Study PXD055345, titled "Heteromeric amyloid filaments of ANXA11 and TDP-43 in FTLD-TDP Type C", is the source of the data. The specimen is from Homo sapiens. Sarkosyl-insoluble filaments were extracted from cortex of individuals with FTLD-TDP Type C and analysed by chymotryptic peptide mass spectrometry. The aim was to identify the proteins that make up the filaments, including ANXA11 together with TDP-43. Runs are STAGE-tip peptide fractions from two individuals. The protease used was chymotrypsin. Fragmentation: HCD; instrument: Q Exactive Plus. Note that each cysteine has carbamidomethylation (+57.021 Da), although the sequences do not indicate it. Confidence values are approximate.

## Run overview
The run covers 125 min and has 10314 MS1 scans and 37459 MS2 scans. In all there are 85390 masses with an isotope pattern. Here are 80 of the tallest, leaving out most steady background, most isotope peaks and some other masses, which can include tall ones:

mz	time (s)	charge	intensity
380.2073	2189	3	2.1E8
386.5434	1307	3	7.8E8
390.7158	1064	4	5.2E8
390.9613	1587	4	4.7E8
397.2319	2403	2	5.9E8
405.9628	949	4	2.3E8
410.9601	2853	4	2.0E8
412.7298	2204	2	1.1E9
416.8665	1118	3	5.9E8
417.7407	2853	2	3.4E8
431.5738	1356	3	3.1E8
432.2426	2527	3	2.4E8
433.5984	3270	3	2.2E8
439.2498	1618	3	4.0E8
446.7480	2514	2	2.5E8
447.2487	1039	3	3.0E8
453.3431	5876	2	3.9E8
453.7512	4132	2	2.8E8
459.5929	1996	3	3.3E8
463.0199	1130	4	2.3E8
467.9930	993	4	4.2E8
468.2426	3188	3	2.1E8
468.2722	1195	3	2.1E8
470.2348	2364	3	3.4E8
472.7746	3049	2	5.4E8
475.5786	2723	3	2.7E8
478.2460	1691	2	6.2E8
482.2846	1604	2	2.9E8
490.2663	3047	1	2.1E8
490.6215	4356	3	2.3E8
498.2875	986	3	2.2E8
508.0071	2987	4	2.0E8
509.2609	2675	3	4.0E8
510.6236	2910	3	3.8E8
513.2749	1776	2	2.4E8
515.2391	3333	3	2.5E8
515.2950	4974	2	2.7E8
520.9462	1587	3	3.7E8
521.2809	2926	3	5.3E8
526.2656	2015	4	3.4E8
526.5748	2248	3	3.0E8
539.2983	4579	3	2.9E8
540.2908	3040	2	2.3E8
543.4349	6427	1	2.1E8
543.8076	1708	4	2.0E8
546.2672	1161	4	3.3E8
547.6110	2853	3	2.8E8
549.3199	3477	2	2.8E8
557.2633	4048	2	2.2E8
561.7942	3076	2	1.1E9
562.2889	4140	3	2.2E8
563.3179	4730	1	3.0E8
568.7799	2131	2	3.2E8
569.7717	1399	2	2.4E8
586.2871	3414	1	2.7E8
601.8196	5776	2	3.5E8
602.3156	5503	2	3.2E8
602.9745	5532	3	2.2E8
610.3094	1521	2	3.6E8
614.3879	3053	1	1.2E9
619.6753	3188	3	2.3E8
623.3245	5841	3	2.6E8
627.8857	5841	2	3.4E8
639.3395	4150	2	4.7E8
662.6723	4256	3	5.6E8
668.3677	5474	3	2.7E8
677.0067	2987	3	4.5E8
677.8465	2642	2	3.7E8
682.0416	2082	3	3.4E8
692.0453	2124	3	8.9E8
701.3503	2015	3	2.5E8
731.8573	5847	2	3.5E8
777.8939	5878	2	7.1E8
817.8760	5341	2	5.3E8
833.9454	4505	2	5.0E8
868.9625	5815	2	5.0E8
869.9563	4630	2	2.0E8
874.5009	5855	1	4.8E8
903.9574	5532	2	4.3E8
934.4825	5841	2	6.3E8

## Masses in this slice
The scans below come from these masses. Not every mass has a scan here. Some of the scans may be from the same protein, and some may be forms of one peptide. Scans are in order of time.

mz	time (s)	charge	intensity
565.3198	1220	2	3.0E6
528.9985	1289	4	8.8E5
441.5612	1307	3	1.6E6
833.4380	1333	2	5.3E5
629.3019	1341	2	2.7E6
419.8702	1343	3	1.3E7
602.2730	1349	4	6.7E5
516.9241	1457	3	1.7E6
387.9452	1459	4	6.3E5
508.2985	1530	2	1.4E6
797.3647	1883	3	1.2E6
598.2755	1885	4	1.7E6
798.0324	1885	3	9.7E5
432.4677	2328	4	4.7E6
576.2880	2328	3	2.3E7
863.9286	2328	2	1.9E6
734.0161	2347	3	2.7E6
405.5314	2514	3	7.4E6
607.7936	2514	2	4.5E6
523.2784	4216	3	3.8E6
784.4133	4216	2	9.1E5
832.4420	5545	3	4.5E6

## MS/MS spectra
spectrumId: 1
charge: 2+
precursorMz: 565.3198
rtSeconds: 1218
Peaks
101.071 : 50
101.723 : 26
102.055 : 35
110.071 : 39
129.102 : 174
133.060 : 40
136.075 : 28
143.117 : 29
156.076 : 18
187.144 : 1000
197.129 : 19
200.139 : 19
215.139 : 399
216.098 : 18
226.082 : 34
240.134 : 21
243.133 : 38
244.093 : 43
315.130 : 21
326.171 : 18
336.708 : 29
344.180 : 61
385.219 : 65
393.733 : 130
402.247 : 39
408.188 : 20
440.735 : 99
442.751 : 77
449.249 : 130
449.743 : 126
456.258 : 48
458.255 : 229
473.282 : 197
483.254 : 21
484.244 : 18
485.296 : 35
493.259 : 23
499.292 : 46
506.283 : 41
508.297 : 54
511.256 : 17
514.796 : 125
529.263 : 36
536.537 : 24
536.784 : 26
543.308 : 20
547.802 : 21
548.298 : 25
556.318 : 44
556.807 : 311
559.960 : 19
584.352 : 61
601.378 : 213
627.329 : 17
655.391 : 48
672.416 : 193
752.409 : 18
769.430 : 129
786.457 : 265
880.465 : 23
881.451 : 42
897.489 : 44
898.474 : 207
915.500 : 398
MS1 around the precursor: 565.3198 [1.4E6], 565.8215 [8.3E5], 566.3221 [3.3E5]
ID: TLENAKARLN, 99%
Source protein: ATP-dependent RNA helicase A (DHX9, Q08211)
Explained peaks: immonium E at 102.055, y1 at 133.060, a2 at 187.144, b2-H2O at 197.129, int(AK) at 200.139, b2 at 215.139, int(EN-CO) at 216.098, int(EN-H2O) at 226.082, int(LE) at 243.133, int(EN) at 244.093, int(ENA) at 315.130, b3-H2O at 326.171, y6++ at 336.708, b3 at 344.180, y3-NH3 at 385.219, y7++ at 393.733, y3 at 402.247, b8++ at 442.751, y8-H2O++ at 449.249, y8-NH3++ at 449.743, y4-NH3 at 456.258, y8++ at 458.255, y4 at 473.282, b9++ at 499.292, y9-NH3++ at 506.283, b5-H2O at 511.256, y9++ at 514.796, b5 at 529.263, p-H2O++ at 556.318, p-NH3++ at 556.807, y5-NH3 at 584.352, y5 at 601.378, y6-NH3 at 655.391, y6 at 672.416, y7-NH3 at 769.430, y7 at 786.457, y8-H2O at 897.489, y8-NH3 at 898.474, y8 at 915.500

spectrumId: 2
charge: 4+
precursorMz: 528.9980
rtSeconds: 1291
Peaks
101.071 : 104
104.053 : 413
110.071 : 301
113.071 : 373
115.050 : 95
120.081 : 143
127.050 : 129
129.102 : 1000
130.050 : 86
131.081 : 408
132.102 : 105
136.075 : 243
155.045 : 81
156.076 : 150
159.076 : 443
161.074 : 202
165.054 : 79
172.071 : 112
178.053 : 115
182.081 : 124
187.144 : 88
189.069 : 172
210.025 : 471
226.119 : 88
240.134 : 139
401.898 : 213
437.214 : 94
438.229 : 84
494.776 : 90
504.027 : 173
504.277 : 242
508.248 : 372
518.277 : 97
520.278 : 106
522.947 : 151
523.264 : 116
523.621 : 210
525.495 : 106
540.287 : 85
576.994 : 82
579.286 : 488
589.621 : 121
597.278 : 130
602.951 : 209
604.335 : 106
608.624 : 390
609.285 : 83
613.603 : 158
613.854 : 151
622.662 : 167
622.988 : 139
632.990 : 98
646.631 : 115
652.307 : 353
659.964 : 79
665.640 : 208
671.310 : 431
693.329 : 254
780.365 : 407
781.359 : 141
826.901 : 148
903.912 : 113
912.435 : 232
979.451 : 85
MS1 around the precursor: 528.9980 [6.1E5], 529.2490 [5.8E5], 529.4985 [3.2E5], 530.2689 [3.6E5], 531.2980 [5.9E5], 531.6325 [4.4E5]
ID: TGMGNSTNKKDAQSNAARDF, 99%
Source protein: ATP-dependent RNA helicase A (DHX9, Q08211)
Explained peaks: immonium Q at 101.071, immonium M at 104.053, immonium F at 120.081, a2 at 131.081, b2 at 159.076, y3 at 437.214, y4 at 508.248, y5 at 579.286, y16+++ at 589.621, y17+++ at 608.624, y18+++ at 652.307, y19+++ at 671.310, y6 at 693.329, y7 at 780.365, y15++ at 826.901, y17-NH3++ at 903.912, y17++ at 912.435, y9 at 979.451

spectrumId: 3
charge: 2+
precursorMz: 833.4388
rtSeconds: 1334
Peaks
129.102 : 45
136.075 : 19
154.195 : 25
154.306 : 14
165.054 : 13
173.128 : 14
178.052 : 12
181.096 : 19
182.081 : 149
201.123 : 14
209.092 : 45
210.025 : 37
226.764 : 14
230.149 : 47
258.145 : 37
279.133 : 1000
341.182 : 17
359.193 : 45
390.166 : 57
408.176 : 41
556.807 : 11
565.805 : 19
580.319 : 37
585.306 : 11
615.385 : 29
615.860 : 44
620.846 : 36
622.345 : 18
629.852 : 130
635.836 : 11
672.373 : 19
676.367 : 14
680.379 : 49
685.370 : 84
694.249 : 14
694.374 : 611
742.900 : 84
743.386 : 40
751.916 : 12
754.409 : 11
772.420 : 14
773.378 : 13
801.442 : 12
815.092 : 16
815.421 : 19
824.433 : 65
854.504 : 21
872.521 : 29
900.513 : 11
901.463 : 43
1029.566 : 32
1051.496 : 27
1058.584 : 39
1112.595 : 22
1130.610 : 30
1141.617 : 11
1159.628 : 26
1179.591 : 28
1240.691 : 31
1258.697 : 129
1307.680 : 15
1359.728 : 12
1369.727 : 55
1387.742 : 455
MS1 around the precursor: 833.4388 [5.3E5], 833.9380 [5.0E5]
ID: SGLTKKKEGETVEPY, 99%
Source protein: ATP-dependent RNA helicase A (DHX9, Q08211)
Explained peaks: immonium Y at 136.075, int(TV-CO) at 173.128, y1 at 182.081, int(TV) at 201.123, a3 at 230.149, b3 at 258.145, y2 at 279.133, b4-H2O at 341.182, b4 at 359.193, y3-H2O at 390.166, y3 at 408.176, b11++ at 580.319, b6 at 615.385, b12-H2O++ at 620.846, b12++ at 629.852, b13-H2O++ at 685.370, b13++ at 694.374, b14++ at 742.900, p-H2O++ at 824.433, b8-H2O at 854.504, b8 at 872.521, y9 at 1051.496, b10 at 1058.584, b11-H2O at 1141.617, b11 at 1159.628, y10 at 1179.591, b12-H2O at 1240.691, b12 at 1258.697, y11 at 1307.680, b13-H2O at 1369.727, b13 at 1387.742

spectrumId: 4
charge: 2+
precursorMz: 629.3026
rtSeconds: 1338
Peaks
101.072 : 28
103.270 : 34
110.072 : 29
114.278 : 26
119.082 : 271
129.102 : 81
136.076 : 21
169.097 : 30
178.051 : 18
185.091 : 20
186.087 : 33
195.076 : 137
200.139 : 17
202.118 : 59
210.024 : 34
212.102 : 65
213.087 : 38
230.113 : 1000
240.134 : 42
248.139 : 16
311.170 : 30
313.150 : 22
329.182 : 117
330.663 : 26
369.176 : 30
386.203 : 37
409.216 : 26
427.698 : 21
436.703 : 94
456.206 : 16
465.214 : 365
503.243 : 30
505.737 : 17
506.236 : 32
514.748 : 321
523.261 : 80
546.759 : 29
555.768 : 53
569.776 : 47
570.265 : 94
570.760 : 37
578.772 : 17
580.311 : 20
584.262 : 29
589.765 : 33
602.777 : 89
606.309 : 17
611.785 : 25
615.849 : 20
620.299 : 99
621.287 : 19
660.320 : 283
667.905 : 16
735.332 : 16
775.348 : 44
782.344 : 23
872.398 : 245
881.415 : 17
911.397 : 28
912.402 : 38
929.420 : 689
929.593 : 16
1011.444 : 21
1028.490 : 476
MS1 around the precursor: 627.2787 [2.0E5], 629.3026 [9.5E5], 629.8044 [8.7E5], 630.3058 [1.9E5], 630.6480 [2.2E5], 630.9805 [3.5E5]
ID: TQVGPDHNRSF, 99%
Source protein: ATP-dependent RNA helicase A (DHX9, Q08211)
Explained peaks: immonium Q at 101.072, immonium H at 110.072, a2 at 202.118, b2-H2O at 212.102, b2-NH3 at 213.087, b2 at 230.113, b3-H2O at 311.170, b3 at 329.182, y5++ at 330.663, b4-NH3 at 369.176, b4 at 386.203, y3 at 409.216, y7-H2O++ at 427.698, y7++ at 436.703, y8-H2O++ at 456.206, y8++ at 465.214, b9++ at 503.243, y9-H2O++ at 505.737, y4-NH3 at 506.236, y9++ at 514.748, y4 at 523.261, b10++ at 546.759, y10-H2O++ at 569.776, y10-NH3++ at 570.265, y10++ at 578.772, p-H2O++ at 620.299, y5 at 660.320, y6 at 775.348, y7 at 872.398, y8-NH3 at 912.402, y8 at 929.420, y9 at 1028.490

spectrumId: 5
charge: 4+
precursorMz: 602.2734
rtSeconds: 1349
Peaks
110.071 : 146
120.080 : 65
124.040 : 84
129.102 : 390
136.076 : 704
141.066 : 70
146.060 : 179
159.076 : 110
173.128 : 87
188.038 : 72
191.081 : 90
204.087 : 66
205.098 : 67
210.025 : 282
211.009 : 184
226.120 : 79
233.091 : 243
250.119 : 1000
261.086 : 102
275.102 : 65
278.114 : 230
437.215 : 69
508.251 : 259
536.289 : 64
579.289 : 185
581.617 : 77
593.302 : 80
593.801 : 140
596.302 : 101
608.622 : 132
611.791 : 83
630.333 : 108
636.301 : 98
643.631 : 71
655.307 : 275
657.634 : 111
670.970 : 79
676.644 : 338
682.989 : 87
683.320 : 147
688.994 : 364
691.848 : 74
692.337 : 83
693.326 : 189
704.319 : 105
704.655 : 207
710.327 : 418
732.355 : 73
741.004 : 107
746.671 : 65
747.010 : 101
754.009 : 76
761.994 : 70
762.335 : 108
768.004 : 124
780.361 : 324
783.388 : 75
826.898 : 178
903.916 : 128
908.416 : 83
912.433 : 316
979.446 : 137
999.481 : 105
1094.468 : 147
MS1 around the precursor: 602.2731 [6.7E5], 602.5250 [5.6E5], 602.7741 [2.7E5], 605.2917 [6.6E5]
Compared with scan 2, the neutral mass is about 293.10 Da heavier. Recurring here: that scan's y4, y5, y6, y7, y9, y15++, y17++ and y17+++.
ID: NYTGM(+15.99)GNSTNKKDAQSNAARDF, 99%
Source protein: ATP-dependent RNA helicase A (DHX9, Q08211)
Explained peaks: immonium F at 120.080, immonium Y at 136.076, int(TG-H2O) at 141.066, int(TG) at 159.076, a2 at 250.119, b2-NH3 at 261.086, b2 at 278.114, y3 at 437.215, y4 at 508.251, y5 at 579.289, y17+++ at 608.622, y11++ at 611.791, y18+++ at 657.634, y19+++ at 676.644, y6 at 693.326, y20+++ at 710.327, y7 at 780.361, y14++ at 783.388, y15++ at 826.898, y17-NH3++ at 903.916, y8 at 908.416, y17++ at 912.433, y9 at 979.446, y10 at 1094.468

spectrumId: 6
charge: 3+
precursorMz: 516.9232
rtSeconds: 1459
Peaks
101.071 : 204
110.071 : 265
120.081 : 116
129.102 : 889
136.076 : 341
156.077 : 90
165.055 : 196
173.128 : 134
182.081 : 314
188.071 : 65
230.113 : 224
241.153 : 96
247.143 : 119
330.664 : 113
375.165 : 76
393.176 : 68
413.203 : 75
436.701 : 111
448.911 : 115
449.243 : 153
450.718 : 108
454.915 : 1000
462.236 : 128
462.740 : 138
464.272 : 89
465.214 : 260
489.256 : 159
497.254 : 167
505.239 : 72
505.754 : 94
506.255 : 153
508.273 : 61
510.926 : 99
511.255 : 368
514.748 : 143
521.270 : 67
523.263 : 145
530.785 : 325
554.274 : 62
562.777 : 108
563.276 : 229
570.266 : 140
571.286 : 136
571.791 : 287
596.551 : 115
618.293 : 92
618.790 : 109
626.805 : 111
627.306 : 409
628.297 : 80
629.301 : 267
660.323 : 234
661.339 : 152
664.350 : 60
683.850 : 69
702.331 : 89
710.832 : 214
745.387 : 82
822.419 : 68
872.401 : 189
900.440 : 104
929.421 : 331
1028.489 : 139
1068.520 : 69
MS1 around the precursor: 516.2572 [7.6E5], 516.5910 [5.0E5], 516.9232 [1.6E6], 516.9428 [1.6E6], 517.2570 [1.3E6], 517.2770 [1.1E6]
Against scan 4, the neutral mass is about 291.16 Da heavier. The peaks in common include scan 4's y5, y5++, y7, y7++, y8, y8++, y9 and y9++. Moved by the same mass: that scan's b2 to 521.270 (b4 here).
ID: KYTQVGPDHNRSF, 99%
Source protein: ATP-dependent RNA helicase A (DHX9, Q08211)
Explained peaks: immonium Q at 101.071, immonium H at 110.071, immonium F at 120.081, immonium Y at 136.076, y5++ at 330.664, int(YTQ-H2O) at 375.165, int(YTQ) at 393.176, y7++ at 436.701, y8++ at 465.214, b9-NH3++ at 505.239, y9++ at 514.748, b4 at 521.270, y4 at 523.263, y10-NH3++ at 570.266, y11++ at 629.301, y5 at 660.323, y12++ at 710.832, y7 at 872.401, y8 at 929.421, y9 at 1028.489

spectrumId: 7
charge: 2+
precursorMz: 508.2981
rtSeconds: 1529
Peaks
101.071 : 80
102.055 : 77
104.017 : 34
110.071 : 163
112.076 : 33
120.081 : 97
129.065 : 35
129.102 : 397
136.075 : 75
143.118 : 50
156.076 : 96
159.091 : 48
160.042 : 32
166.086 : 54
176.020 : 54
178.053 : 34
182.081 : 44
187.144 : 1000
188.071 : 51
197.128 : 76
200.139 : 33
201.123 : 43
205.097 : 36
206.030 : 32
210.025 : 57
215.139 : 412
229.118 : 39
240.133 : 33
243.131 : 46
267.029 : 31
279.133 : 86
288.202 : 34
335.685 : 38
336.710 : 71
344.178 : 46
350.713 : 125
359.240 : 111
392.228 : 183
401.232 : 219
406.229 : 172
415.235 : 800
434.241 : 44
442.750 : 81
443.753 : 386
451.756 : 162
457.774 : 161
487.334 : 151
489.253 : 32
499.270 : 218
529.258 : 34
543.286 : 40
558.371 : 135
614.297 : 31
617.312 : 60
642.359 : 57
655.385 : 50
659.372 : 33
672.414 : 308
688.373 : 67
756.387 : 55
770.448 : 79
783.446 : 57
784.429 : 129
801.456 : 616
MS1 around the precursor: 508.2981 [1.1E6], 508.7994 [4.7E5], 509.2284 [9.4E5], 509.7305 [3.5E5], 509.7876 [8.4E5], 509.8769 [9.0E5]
Against scan 1, the neutral mass is about 114.04 Da lighter. Recurring here: scan 1's b2, b3, b5 and b8++. Moved by the same mass: that scan's y3 to 288.202 (y2 here), y4 to 359.240 (y3 here), y5 to 487.334 (y4 here), y6 to 558.371 (y5 here), y7 to 672.414 (y6 here).
ID: TLENAKARL, 99%
Source protein: ATP-dependent RNA helicase A (DHX9, Q08211)
Explained peaks: immonium E at 102.055, a2 at 187.144, b2-H2O at 197.128, int(AK) at 200.139, b2 at 215.139, int(LE) at 243.131, y2 at 288.202, y6++ at 336.710, b3 at 344.178, y3 at 359.240, y7-H2O++ at 392.228, y7++ at 401.232, b8-NH3++ at 434.241, b8++ at 442.750, y8++ at 457.774, y4 at 487.334, b5 at 529.258, y5 at 558.371, y6-NH3 at 655.385, y6 at 672.414, y7-H2O at 783.446, y7-NH3 at 784.429, y7 at 801.456

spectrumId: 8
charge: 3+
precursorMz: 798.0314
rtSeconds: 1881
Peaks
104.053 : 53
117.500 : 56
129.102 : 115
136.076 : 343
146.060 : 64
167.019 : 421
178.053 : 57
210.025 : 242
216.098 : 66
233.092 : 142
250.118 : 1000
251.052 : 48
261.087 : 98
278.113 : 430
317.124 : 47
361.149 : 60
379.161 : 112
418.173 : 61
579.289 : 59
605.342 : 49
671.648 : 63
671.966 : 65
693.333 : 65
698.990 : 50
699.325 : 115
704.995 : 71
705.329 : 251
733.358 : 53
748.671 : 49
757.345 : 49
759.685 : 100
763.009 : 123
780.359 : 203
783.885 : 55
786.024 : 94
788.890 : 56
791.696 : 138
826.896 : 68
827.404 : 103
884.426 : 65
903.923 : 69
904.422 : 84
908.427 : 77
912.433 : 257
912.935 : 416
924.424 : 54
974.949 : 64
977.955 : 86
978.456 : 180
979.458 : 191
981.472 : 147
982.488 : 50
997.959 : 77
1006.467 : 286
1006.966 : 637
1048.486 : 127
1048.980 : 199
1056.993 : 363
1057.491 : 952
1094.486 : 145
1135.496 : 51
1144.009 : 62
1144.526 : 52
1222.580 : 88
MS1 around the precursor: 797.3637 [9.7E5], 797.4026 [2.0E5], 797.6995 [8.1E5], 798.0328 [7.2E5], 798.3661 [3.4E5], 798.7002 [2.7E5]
ID: NYTGMGNSTNKKDAQSNAARDF selected as M+2, 90%; else NYTGMGNSTN(+0.98)KKDAQSNAARDF selected as M+1, 5%
Either deamidation, or the instrument picked a heavier isotope.
Source protein: ATP-dependent RNA helicase A (DHX9, Q08211)
Explained peaks (top candidate): immonium M at 104.053, immonium Y at 136.076, int(TN) at 216.098, a2 at 250.118, b2-NH3 at 261.087, b2 at 278.113, b3-H2O at 361.149, b3 at 379.161, b4-H2O at 418.173, y5 at 579.289, y6 at 693.333, y20+++ at 704.995, y20+++ iso1 at 705.329, y7 at 780.359, p-NH3+++ at 791.696, y15++ at 826.896, y15++ iso1 at 827.404, y17-NH3++ at 903.923, y17-NH3++ iso1 at 904.422, y8 at 908.427, y17++ at 912.433, y17++ iso1 at 912.935, y18++ at 977.955, y18++ iso1 at 978.456, y9 at 979.458, y19-NH3++ at 997.959, y19++ at 1006.467, y19++ iso1 at 1006.966, y20-NH3++ at 1048.486, y20-NH3++ iso1 at 1048.980, y20++ at 1056.993, y20++ iso1 at 1057.491, y10 at 1094.486, y11 at 1222.580

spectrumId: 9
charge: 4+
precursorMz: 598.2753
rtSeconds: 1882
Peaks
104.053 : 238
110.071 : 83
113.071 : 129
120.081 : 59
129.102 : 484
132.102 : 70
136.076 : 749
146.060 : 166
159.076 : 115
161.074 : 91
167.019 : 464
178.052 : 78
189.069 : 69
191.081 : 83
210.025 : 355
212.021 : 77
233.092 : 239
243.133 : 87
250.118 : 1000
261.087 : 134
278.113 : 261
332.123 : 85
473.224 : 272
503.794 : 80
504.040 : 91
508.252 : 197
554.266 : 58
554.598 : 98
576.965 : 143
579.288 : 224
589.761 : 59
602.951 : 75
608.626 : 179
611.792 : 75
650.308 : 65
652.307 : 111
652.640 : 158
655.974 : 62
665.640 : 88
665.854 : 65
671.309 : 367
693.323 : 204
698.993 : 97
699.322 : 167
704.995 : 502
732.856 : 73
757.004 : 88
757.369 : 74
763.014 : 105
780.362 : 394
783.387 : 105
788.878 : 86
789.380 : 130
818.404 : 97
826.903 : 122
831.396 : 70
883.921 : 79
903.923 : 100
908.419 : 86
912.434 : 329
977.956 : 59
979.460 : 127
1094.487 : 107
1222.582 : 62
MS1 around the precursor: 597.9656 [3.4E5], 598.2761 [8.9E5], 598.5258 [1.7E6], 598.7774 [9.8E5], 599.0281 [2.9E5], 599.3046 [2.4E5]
Compared with scan 5, this peptide measures about 15.99 Da lighter. The peaks in common include that scan's y8, y9, y10, y11++, y14++, y15++, y17++ and y17+++. Moved by the same mass, divided by the ion's charge: scan 5's y18+++ to 652.307, y19+++ to 671.309, y20+++ to 704.995.
ID: NYTGMGNSTNKKDAQSNAARDF, 99%
Source protein: ATP-dependent RNA helicase A (DHX9, Q08211)
Explained peaks: immonium M at 104.053, immonium F at 120.081, immonium Y at 136.076, int(TG) at 159.076, int(GM-CO) at 161.074, int(GM) at 189.069, a2 at 250.118, b2-NH3 at 261.087, b2 at 278.113, y4 at 508.252, y5 at 579.288, y17+++ at 608.626, y11++ at 611.792, y18+++ at 652.307, y18+++ iso1 at 652.640, y19+++ at 671.309, y6 at 693.323, y20+++ at 704.995, y13++ at 732.856, y7 at 780.362, y14++ at 783.387, y15++ at 826.903, y16++ at 883.921, y17-NH3++ at 903.923, y8 at 908.419, y17++ at 912.434, y18++ at 977.956, y9 at 979.460, y10 at 1094.487, y11 at 1222.582

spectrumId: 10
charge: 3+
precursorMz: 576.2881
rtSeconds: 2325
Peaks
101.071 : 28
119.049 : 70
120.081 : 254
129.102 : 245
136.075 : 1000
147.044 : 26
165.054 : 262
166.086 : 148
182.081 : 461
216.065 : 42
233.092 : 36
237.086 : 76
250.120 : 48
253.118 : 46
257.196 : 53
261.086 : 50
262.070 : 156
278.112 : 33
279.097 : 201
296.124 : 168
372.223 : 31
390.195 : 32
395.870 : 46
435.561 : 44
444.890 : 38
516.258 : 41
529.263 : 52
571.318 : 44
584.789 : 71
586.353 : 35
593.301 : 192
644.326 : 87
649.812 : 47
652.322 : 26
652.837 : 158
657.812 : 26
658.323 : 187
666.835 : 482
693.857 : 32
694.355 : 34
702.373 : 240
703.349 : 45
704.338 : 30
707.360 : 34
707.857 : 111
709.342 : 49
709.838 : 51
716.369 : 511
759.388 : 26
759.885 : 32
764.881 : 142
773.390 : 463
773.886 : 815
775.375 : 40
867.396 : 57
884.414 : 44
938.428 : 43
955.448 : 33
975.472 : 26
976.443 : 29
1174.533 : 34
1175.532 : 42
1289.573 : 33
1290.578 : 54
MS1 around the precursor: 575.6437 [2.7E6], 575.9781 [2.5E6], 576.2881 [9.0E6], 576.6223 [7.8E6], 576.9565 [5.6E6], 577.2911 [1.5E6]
ID: KKDAQSNAARDFVNY, 99%
Source protein: ATP-dependent RNA helicase A (DHX9, Q08211)
Explained peaks: immonium Q at 101.071, immonium F at 120.081, b2++ at 129.102, immonium Y at 136.075, y1 at 182.081, b2 at 257.196, y2-H2O at 278.112, y2-NH3 at 279.097, y2 at 296.124, b3 at 372.223, b5 at 571.318, b11-NH3++ at 584.789, b11++ at 593.301, b12-NH3++ at 658.323, b12++ at 666.835, b13-H2O++ at 707.360, b13-NH3++ at 707.857, b13++ at 716.369, b14-NH3++ at 764.881, b14++ at 773.390, b14++ iso1 at 773.886, y7-NH3 at 867.396, y8-NH3 at 938.428

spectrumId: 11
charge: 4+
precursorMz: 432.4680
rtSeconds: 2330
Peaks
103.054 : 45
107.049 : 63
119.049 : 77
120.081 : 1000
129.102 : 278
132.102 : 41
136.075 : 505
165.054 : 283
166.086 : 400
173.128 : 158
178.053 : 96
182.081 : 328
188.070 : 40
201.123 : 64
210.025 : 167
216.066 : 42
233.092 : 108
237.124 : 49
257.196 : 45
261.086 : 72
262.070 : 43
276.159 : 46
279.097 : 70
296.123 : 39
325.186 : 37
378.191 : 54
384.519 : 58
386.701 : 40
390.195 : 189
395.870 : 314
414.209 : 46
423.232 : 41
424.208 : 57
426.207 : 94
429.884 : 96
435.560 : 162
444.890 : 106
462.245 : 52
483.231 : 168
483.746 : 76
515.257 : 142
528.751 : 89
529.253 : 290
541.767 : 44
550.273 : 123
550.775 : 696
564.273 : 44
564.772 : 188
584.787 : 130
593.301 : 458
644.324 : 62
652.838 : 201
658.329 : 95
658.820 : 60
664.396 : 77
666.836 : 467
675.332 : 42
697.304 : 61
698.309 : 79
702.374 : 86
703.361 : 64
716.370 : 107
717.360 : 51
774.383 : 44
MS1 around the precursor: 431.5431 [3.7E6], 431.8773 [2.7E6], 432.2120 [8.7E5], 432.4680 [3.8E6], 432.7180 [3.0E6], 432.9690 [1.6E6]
The same neutral mass as scan 10, in a different charge state and at about the same time. Recurring here: scan 10's b2, b2++, b11++, b12++, b13++, y1 and y2.
ID: KKDAQSNAARDFVNY, 90%
Source protein: ATP-dependent RNA helicase A (DHX9, Q08211)
Explained peaks: immonium F at 120.081, b2++ at 129.102, immonium Y at 136.075, y1 at 182.081, b2 at 257.196, y2-NH3 at 279.097, y2 at 296.123, b7-NH3++ at 378.191, b7++ at 386.701, b11+++ at 395.870, int(AARD) at 414.209, b12+++ at 444.890, b11-NH3++ at 584.787, b11++ at 593.301, b12++ at 666.836, b13++ at 716.370

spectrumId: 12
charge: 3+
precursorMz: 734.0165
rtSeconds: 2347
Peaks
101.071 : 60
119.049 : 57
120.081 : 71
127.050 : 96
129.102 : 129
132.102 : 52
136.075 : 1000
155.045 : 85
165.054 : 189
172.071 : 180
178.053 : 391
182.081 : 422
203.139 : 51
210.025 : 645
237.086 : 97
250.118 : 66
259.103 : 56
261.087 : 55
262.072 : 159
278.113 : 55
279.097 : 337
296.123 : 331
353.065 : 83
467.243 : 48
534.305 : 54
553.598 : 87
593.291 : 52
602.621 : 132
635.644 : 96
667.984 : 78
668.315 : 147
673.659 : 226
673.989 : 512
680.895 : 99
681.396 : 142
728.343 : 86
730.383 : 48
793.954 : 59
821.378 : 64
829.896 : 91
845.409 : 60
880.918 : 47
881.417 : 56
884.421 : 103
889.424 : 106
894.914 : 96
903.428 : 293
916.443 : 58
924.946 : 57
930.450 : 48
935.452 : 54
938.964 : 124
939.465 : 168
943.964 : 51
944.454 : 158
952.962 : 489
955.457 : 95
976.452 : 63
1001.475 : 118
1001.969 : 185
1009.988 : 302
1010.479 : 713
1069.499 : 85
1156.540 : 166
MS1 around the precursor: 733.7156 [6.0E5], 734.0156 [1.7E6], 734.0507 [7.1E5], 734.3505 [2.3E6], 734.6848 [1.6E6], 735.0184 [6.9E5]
Against scan 11, the neutral mass is about 473.18 Da heavier. Shared peaks include that scan's y1 and y2. Shifted by that mass, divided by the ion's charge: scan 11's b2 to 730.383 (b7 here), b11++ to 829.896 (b16++ here), b12++ to 903.428 (b17++ here), b13++ to 952.962 (b18++ here).
ID: GNSTNKKDAQSNAARDFVNY, 99%
Source protein: ATP-dependent RNA helicase A (DHX9, Q08211)
Explained peaks: immonium Q at 101.071, immonium F at 120.081, immonium Y at 136.075, b2-NH3 at 155.045, b2 at 172.071, y1 at 182.081, b3 at 259.103, y2-H2O at 278.113, y2-NH3 at 279.097, y2 at 296.123, p-NH3+++ at 728.343, b7 at 730.383, b16-NH3++ at 821.378, b16++ at 829.896, b8 at 845.409, y7 at 884.421, b17-NH3++ at 894.914, b17++ at 903.428, b9 at 916.443, b18-H2O++ at 943.964, b18-NH3++ at 944.454, b18++ at 952.962, y8 at 955.457, b19-NH3++ at 1001.475, b19-NH3++ iso1 at 1001.969, b19++ at 1009.988, y9 at 1069.499, y10 at 1156.540

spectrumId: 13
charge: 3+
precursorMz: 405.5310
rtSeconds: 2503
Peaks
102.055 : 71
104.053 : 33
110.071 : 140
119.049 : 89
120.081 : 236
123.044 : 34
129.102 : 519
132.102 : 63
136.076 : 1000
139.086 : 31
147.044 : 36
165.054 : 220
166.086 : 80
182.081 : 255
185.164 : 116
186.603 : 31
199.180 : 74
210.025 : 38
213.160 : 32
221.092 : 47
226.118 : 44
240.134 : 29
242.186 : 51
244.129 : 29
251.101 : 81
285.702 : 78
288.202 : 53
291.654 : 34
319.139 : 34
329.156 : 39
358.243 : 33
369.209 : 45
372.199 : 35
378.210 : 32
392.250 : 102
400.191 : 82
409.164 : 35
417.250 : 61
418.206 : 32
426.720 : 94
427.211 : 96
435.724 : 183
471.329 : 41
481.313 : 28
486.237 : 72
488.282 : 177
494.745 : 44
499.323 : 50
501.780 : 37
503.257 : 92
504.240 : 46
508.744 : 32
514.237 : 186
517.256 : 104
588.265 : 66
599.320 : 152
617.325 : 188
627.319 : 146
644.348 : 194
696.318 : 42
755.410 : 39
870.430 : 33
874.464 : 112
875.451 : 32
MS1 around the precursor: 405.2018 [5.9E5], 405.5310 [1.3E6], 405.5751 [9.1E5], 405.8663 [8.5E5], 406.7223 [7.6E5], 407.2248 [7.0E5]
ID: DRGANLKDYY, 99%
Source protein: ATP-dependent RNA helicase A (DHX9, Q08211)
Explained peaks: immonium Y at 136.076, y1 at 182.081, b3 at 329.156, b7-H2O++ at 369.209, a4 at 372.199, b7++ at 378.210, b4 at 400.191, b8-H2O++ at 426.720, b8-NH3++ at 427.211, b8++ at 435.724, b9-NH3++ at 508.744, b5 at 514.237, b9++ at 517.256, y4 at 588.265, a6 at 599.320, b6 at 627.319, b7 at 755.410

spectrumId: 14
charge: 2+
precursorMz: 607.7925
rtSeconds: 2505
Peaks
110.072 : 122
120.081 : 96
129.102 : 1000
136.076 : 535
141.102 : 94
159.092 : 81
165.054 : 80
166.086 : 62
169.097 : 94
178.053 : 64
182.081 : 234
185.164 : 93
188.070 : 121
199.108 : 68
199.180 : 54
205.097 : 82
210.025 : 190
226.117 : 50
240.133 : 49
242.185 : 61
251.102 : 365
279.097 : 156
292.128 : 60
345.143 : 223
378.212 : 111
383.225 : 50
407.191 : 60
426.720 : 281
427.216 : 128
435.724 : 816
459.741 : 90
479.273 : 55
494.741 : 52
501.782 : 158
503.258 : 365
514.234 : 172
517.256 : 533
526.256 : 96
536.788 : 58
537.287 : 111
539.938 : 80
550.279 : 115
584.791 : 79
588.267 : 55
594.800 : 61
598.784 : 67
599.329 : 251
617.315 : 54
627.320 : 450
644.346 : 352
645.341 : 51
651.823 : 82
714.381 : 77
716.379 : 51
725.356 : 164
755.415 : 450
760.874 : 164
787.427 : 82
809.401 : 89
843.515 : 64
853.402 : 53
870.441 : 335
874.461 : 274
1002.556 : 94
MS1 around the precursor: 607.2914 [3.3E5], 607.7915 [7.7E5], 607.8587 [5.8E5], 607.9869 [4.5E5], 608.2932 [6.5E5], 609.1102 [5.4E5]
The same neutral mass as scan 13, at another charge and at about the same time. Recurring here: that scan's b5, b6, b7, b7++, b8++, b9++, y1 and y4.
ID: DRGANLKDYY, 99%
Source protein: ATP-dependent RNA helicase A (DHX9, Q08211)
Explained peaks: immonium Y at 136.076, y1 at 182.081, int(LK) at 242.185, int(DY-CO) at 251.102, int(DY) at 279.097, y2 at 345.143, b7++ at 378.212, int(KDY) at 407.191, b8-H2O++ at 426.720, b8-NH3++ at 427.216, b8++ at 435.724, b5 at 514.234, b9++ at 517.256, y9++ at 550.279, y4 at 588.267, p-H2O++ at 598.784, a6 at 599.329, b6 at 627.320, b7 at 755.415, b8 at 870.441

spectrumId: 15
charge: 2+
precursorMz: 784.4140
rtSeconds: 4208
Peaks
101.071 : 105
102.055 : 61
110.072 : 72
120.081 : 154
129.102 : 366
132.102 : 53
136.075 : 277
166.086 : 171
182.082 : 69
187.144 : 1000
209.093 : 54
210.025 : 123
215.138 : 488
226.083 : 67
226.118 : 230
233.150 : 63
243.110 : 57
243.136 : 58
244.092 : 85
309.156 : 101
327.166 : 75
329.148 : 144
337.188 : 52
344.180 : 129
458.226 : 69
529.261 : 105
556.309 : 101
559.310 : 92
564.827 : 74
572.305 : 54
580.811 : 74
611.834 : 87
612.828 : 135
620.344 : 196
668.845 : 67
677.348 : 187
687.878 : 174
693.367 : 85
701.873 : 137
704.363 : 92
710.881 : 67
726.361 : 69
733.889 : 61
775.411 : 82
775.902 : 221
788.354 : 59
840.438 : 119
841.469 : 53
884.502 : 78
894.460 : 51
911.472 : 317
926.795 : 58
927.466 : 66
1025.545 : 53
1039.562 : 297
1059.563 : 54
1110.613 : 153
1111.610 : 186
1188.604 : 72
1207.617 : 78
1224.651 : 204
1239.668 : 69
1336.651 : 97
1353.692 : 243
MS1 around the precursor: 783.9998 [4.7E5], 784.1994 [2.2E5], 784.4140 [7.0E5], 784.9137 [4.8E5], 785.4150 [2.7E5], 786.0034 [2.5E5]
Against scan 1, this peptide measures about 438.19 Da heavier. Shared peaks include that scan's b2, b3 and b5. Shifted by that mass: scan 1's y3 to 840.438 (y6 here), y4 to 911.472 (y7 here), y5 to 1039.562 (y8 here), y6 to 1110.613 (y9 here), y7 to 1224.651 (y10 here).
ID: TLENAKARLNQYF, 99%
Source protein: ATP-dependent RNA helicase A (DHX9, Q08211)
Explained peaks: immonium Q at 101.071, immonium E at 102.055, immonium F at 120.081, immonium Y at 136.075, y1 at 166.086, a2 at 187.144, b2 at 215.138, int(EN-H2O) at 226.083, int(NQ) at 243.110, int(EN) at 244.092, y2 at 329.148, b3 at 344.180, b4 at 458.226, b5 at 529.261, b10++ at 556.309, b11-NH3++ at 611.834, y10++ at 612.828, b11++ at 620.344, y11-NH3++ at 668.845, y11++ at 677.348, b12-NH3++ at 693.367, b12++ at 701.873, y12++ at 733.889, p-H2O++ at 775.411, p-NH3++ at 775.902, y6 at 840.438, b8 at 884.502, y7-NH3 at 894.460, y7 at 911.472, y8 at 1039.562, y9 at 1110.613, b10 at 1111.610, y10-NH3 at 1207.617, y10 at 1224.651, b11 at 1239.668, y11-NH3 at 1336.651, y11 at 1353.692

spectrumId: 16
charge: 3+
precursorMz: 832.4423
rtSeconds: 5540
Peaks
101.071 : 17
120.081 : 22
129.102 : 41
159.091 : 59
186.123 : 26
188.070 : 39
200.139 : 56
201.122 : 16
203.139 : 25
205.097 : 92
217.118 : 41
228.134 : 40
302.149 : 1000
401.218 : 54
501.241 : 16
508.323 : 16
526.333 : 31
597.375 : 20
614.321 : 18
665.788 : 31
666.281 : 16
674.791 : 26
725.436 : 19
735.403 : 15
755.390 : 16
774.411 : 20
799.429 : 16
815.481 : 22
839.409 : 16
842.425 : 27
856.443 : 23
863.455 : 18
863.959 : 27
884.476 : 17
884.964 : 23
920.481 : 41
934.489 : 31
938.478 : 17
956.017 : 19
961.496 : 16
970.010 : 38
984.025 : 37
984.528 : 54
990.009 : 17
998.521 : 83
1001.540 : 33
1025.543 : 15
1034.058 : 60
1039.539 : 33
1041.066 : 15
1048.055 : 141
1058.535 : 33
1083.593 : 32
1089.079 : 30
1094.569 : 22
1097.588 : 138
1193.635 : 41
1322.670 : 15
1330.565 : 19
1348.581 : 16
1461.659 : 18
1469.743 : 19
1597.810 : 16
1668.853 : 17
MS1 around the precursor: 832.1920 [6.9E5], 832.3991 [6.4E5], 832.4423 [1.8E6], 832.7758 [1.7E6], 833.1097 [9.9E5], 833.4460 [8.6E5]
ID: NIGKLAQFEPSQRQNQVGVVPW, 99%
Source protein: ATP-dependent RNA helicase A (DHX9, Q08211)
Explained peaks: immonium Q at 101.071, immonium F at 120.081, immonium W at 159.091, int(GK) at 186.123, a2 at 200.139, y1 at 205.097, b2 at 228.134, y2 at 302.149, y3 at 401.218, b5-H2O at 508.323, b5 at 526.333, b6 at 597.375, b7 at 725.436, b13++ at 735.403, b14++ at 799.429, b15++ at 856.443, b16++ at 920.481, b17-NH3++ at 961.496, b17++ at 970.010, b18-NH3++ at 990.009, b18++ at 998.521, b9 at 1001.540, b19-NH3++ at 1039.539, b19++ at 1048.055, b20-NH3++ at 1089.079, b20++ at 1097.588

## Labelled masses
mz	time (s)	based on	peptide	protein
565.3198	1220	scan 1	TLENAKARLN	DHX9
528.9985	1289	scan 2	TGMGNSTNKKDAQSNAARDF	DHX9
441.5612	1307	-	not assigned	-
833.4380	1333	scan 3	SGLTKKKEGETVEPY	DHX9
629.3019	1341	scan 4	TQVGPDHNRSF	DHX9
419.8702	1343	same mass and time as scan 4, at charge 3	TQVGPDHNRSF	DHX9
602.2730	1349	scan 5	NYTGM(+15.99)GNSTNKKDAQSNAARDF	DHX9
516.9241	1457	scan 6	KYTQVGPDHNRSF	DHX9
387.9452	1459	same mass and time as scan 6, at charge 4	KYTQVGPDHNRSF	DHX9
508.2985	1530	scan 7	TLENAKARL	DHX9
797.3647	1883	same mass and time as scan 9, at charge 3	NYTGMGNSTNKKDAQSNAARDF	DHX9
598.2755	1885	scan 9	NYTGMGNSTNKKDAQSNAARDF	DHX9
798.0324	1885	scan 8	NYTGMGNSTNKKDAQSNAARDF selected as M+2	DHX9
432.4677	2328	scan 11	KKDAQSNAARDFVNY	DHX9
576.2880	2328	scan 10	KKDAQSNAARDFVNY	DHX9
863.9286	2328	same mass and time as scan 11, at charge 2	KKDAQSNAARDFVNY	DHX9
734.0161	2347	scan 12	GNSTNKKDAQSNAARDFVNY	DHX9
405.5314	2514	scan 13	DRGANLKDYY	DHX9
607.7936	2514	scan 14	DRGANLKDYY	DHX9
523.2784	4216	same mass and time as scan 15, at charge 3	TLENAKARLNQYF	DHX9
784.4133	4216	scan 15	TLENAKARLNQYF	DHX9
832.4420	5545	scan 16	NIGKLAQFEPSQRQNQVGVVPW	DHX9

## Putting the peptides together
- Scans 1, 2, 3, 4, 5, 6, 7, 8, 9, 10, 11, 12, 13, 14, 15 and 16: 12 peptides of ATP-dependent RNA helicase A (DHX9, Q08211). These scans cover residues 44-68, 140-149, 177-189, 199-211, 260-274 and 311-332 of its 1270 residues.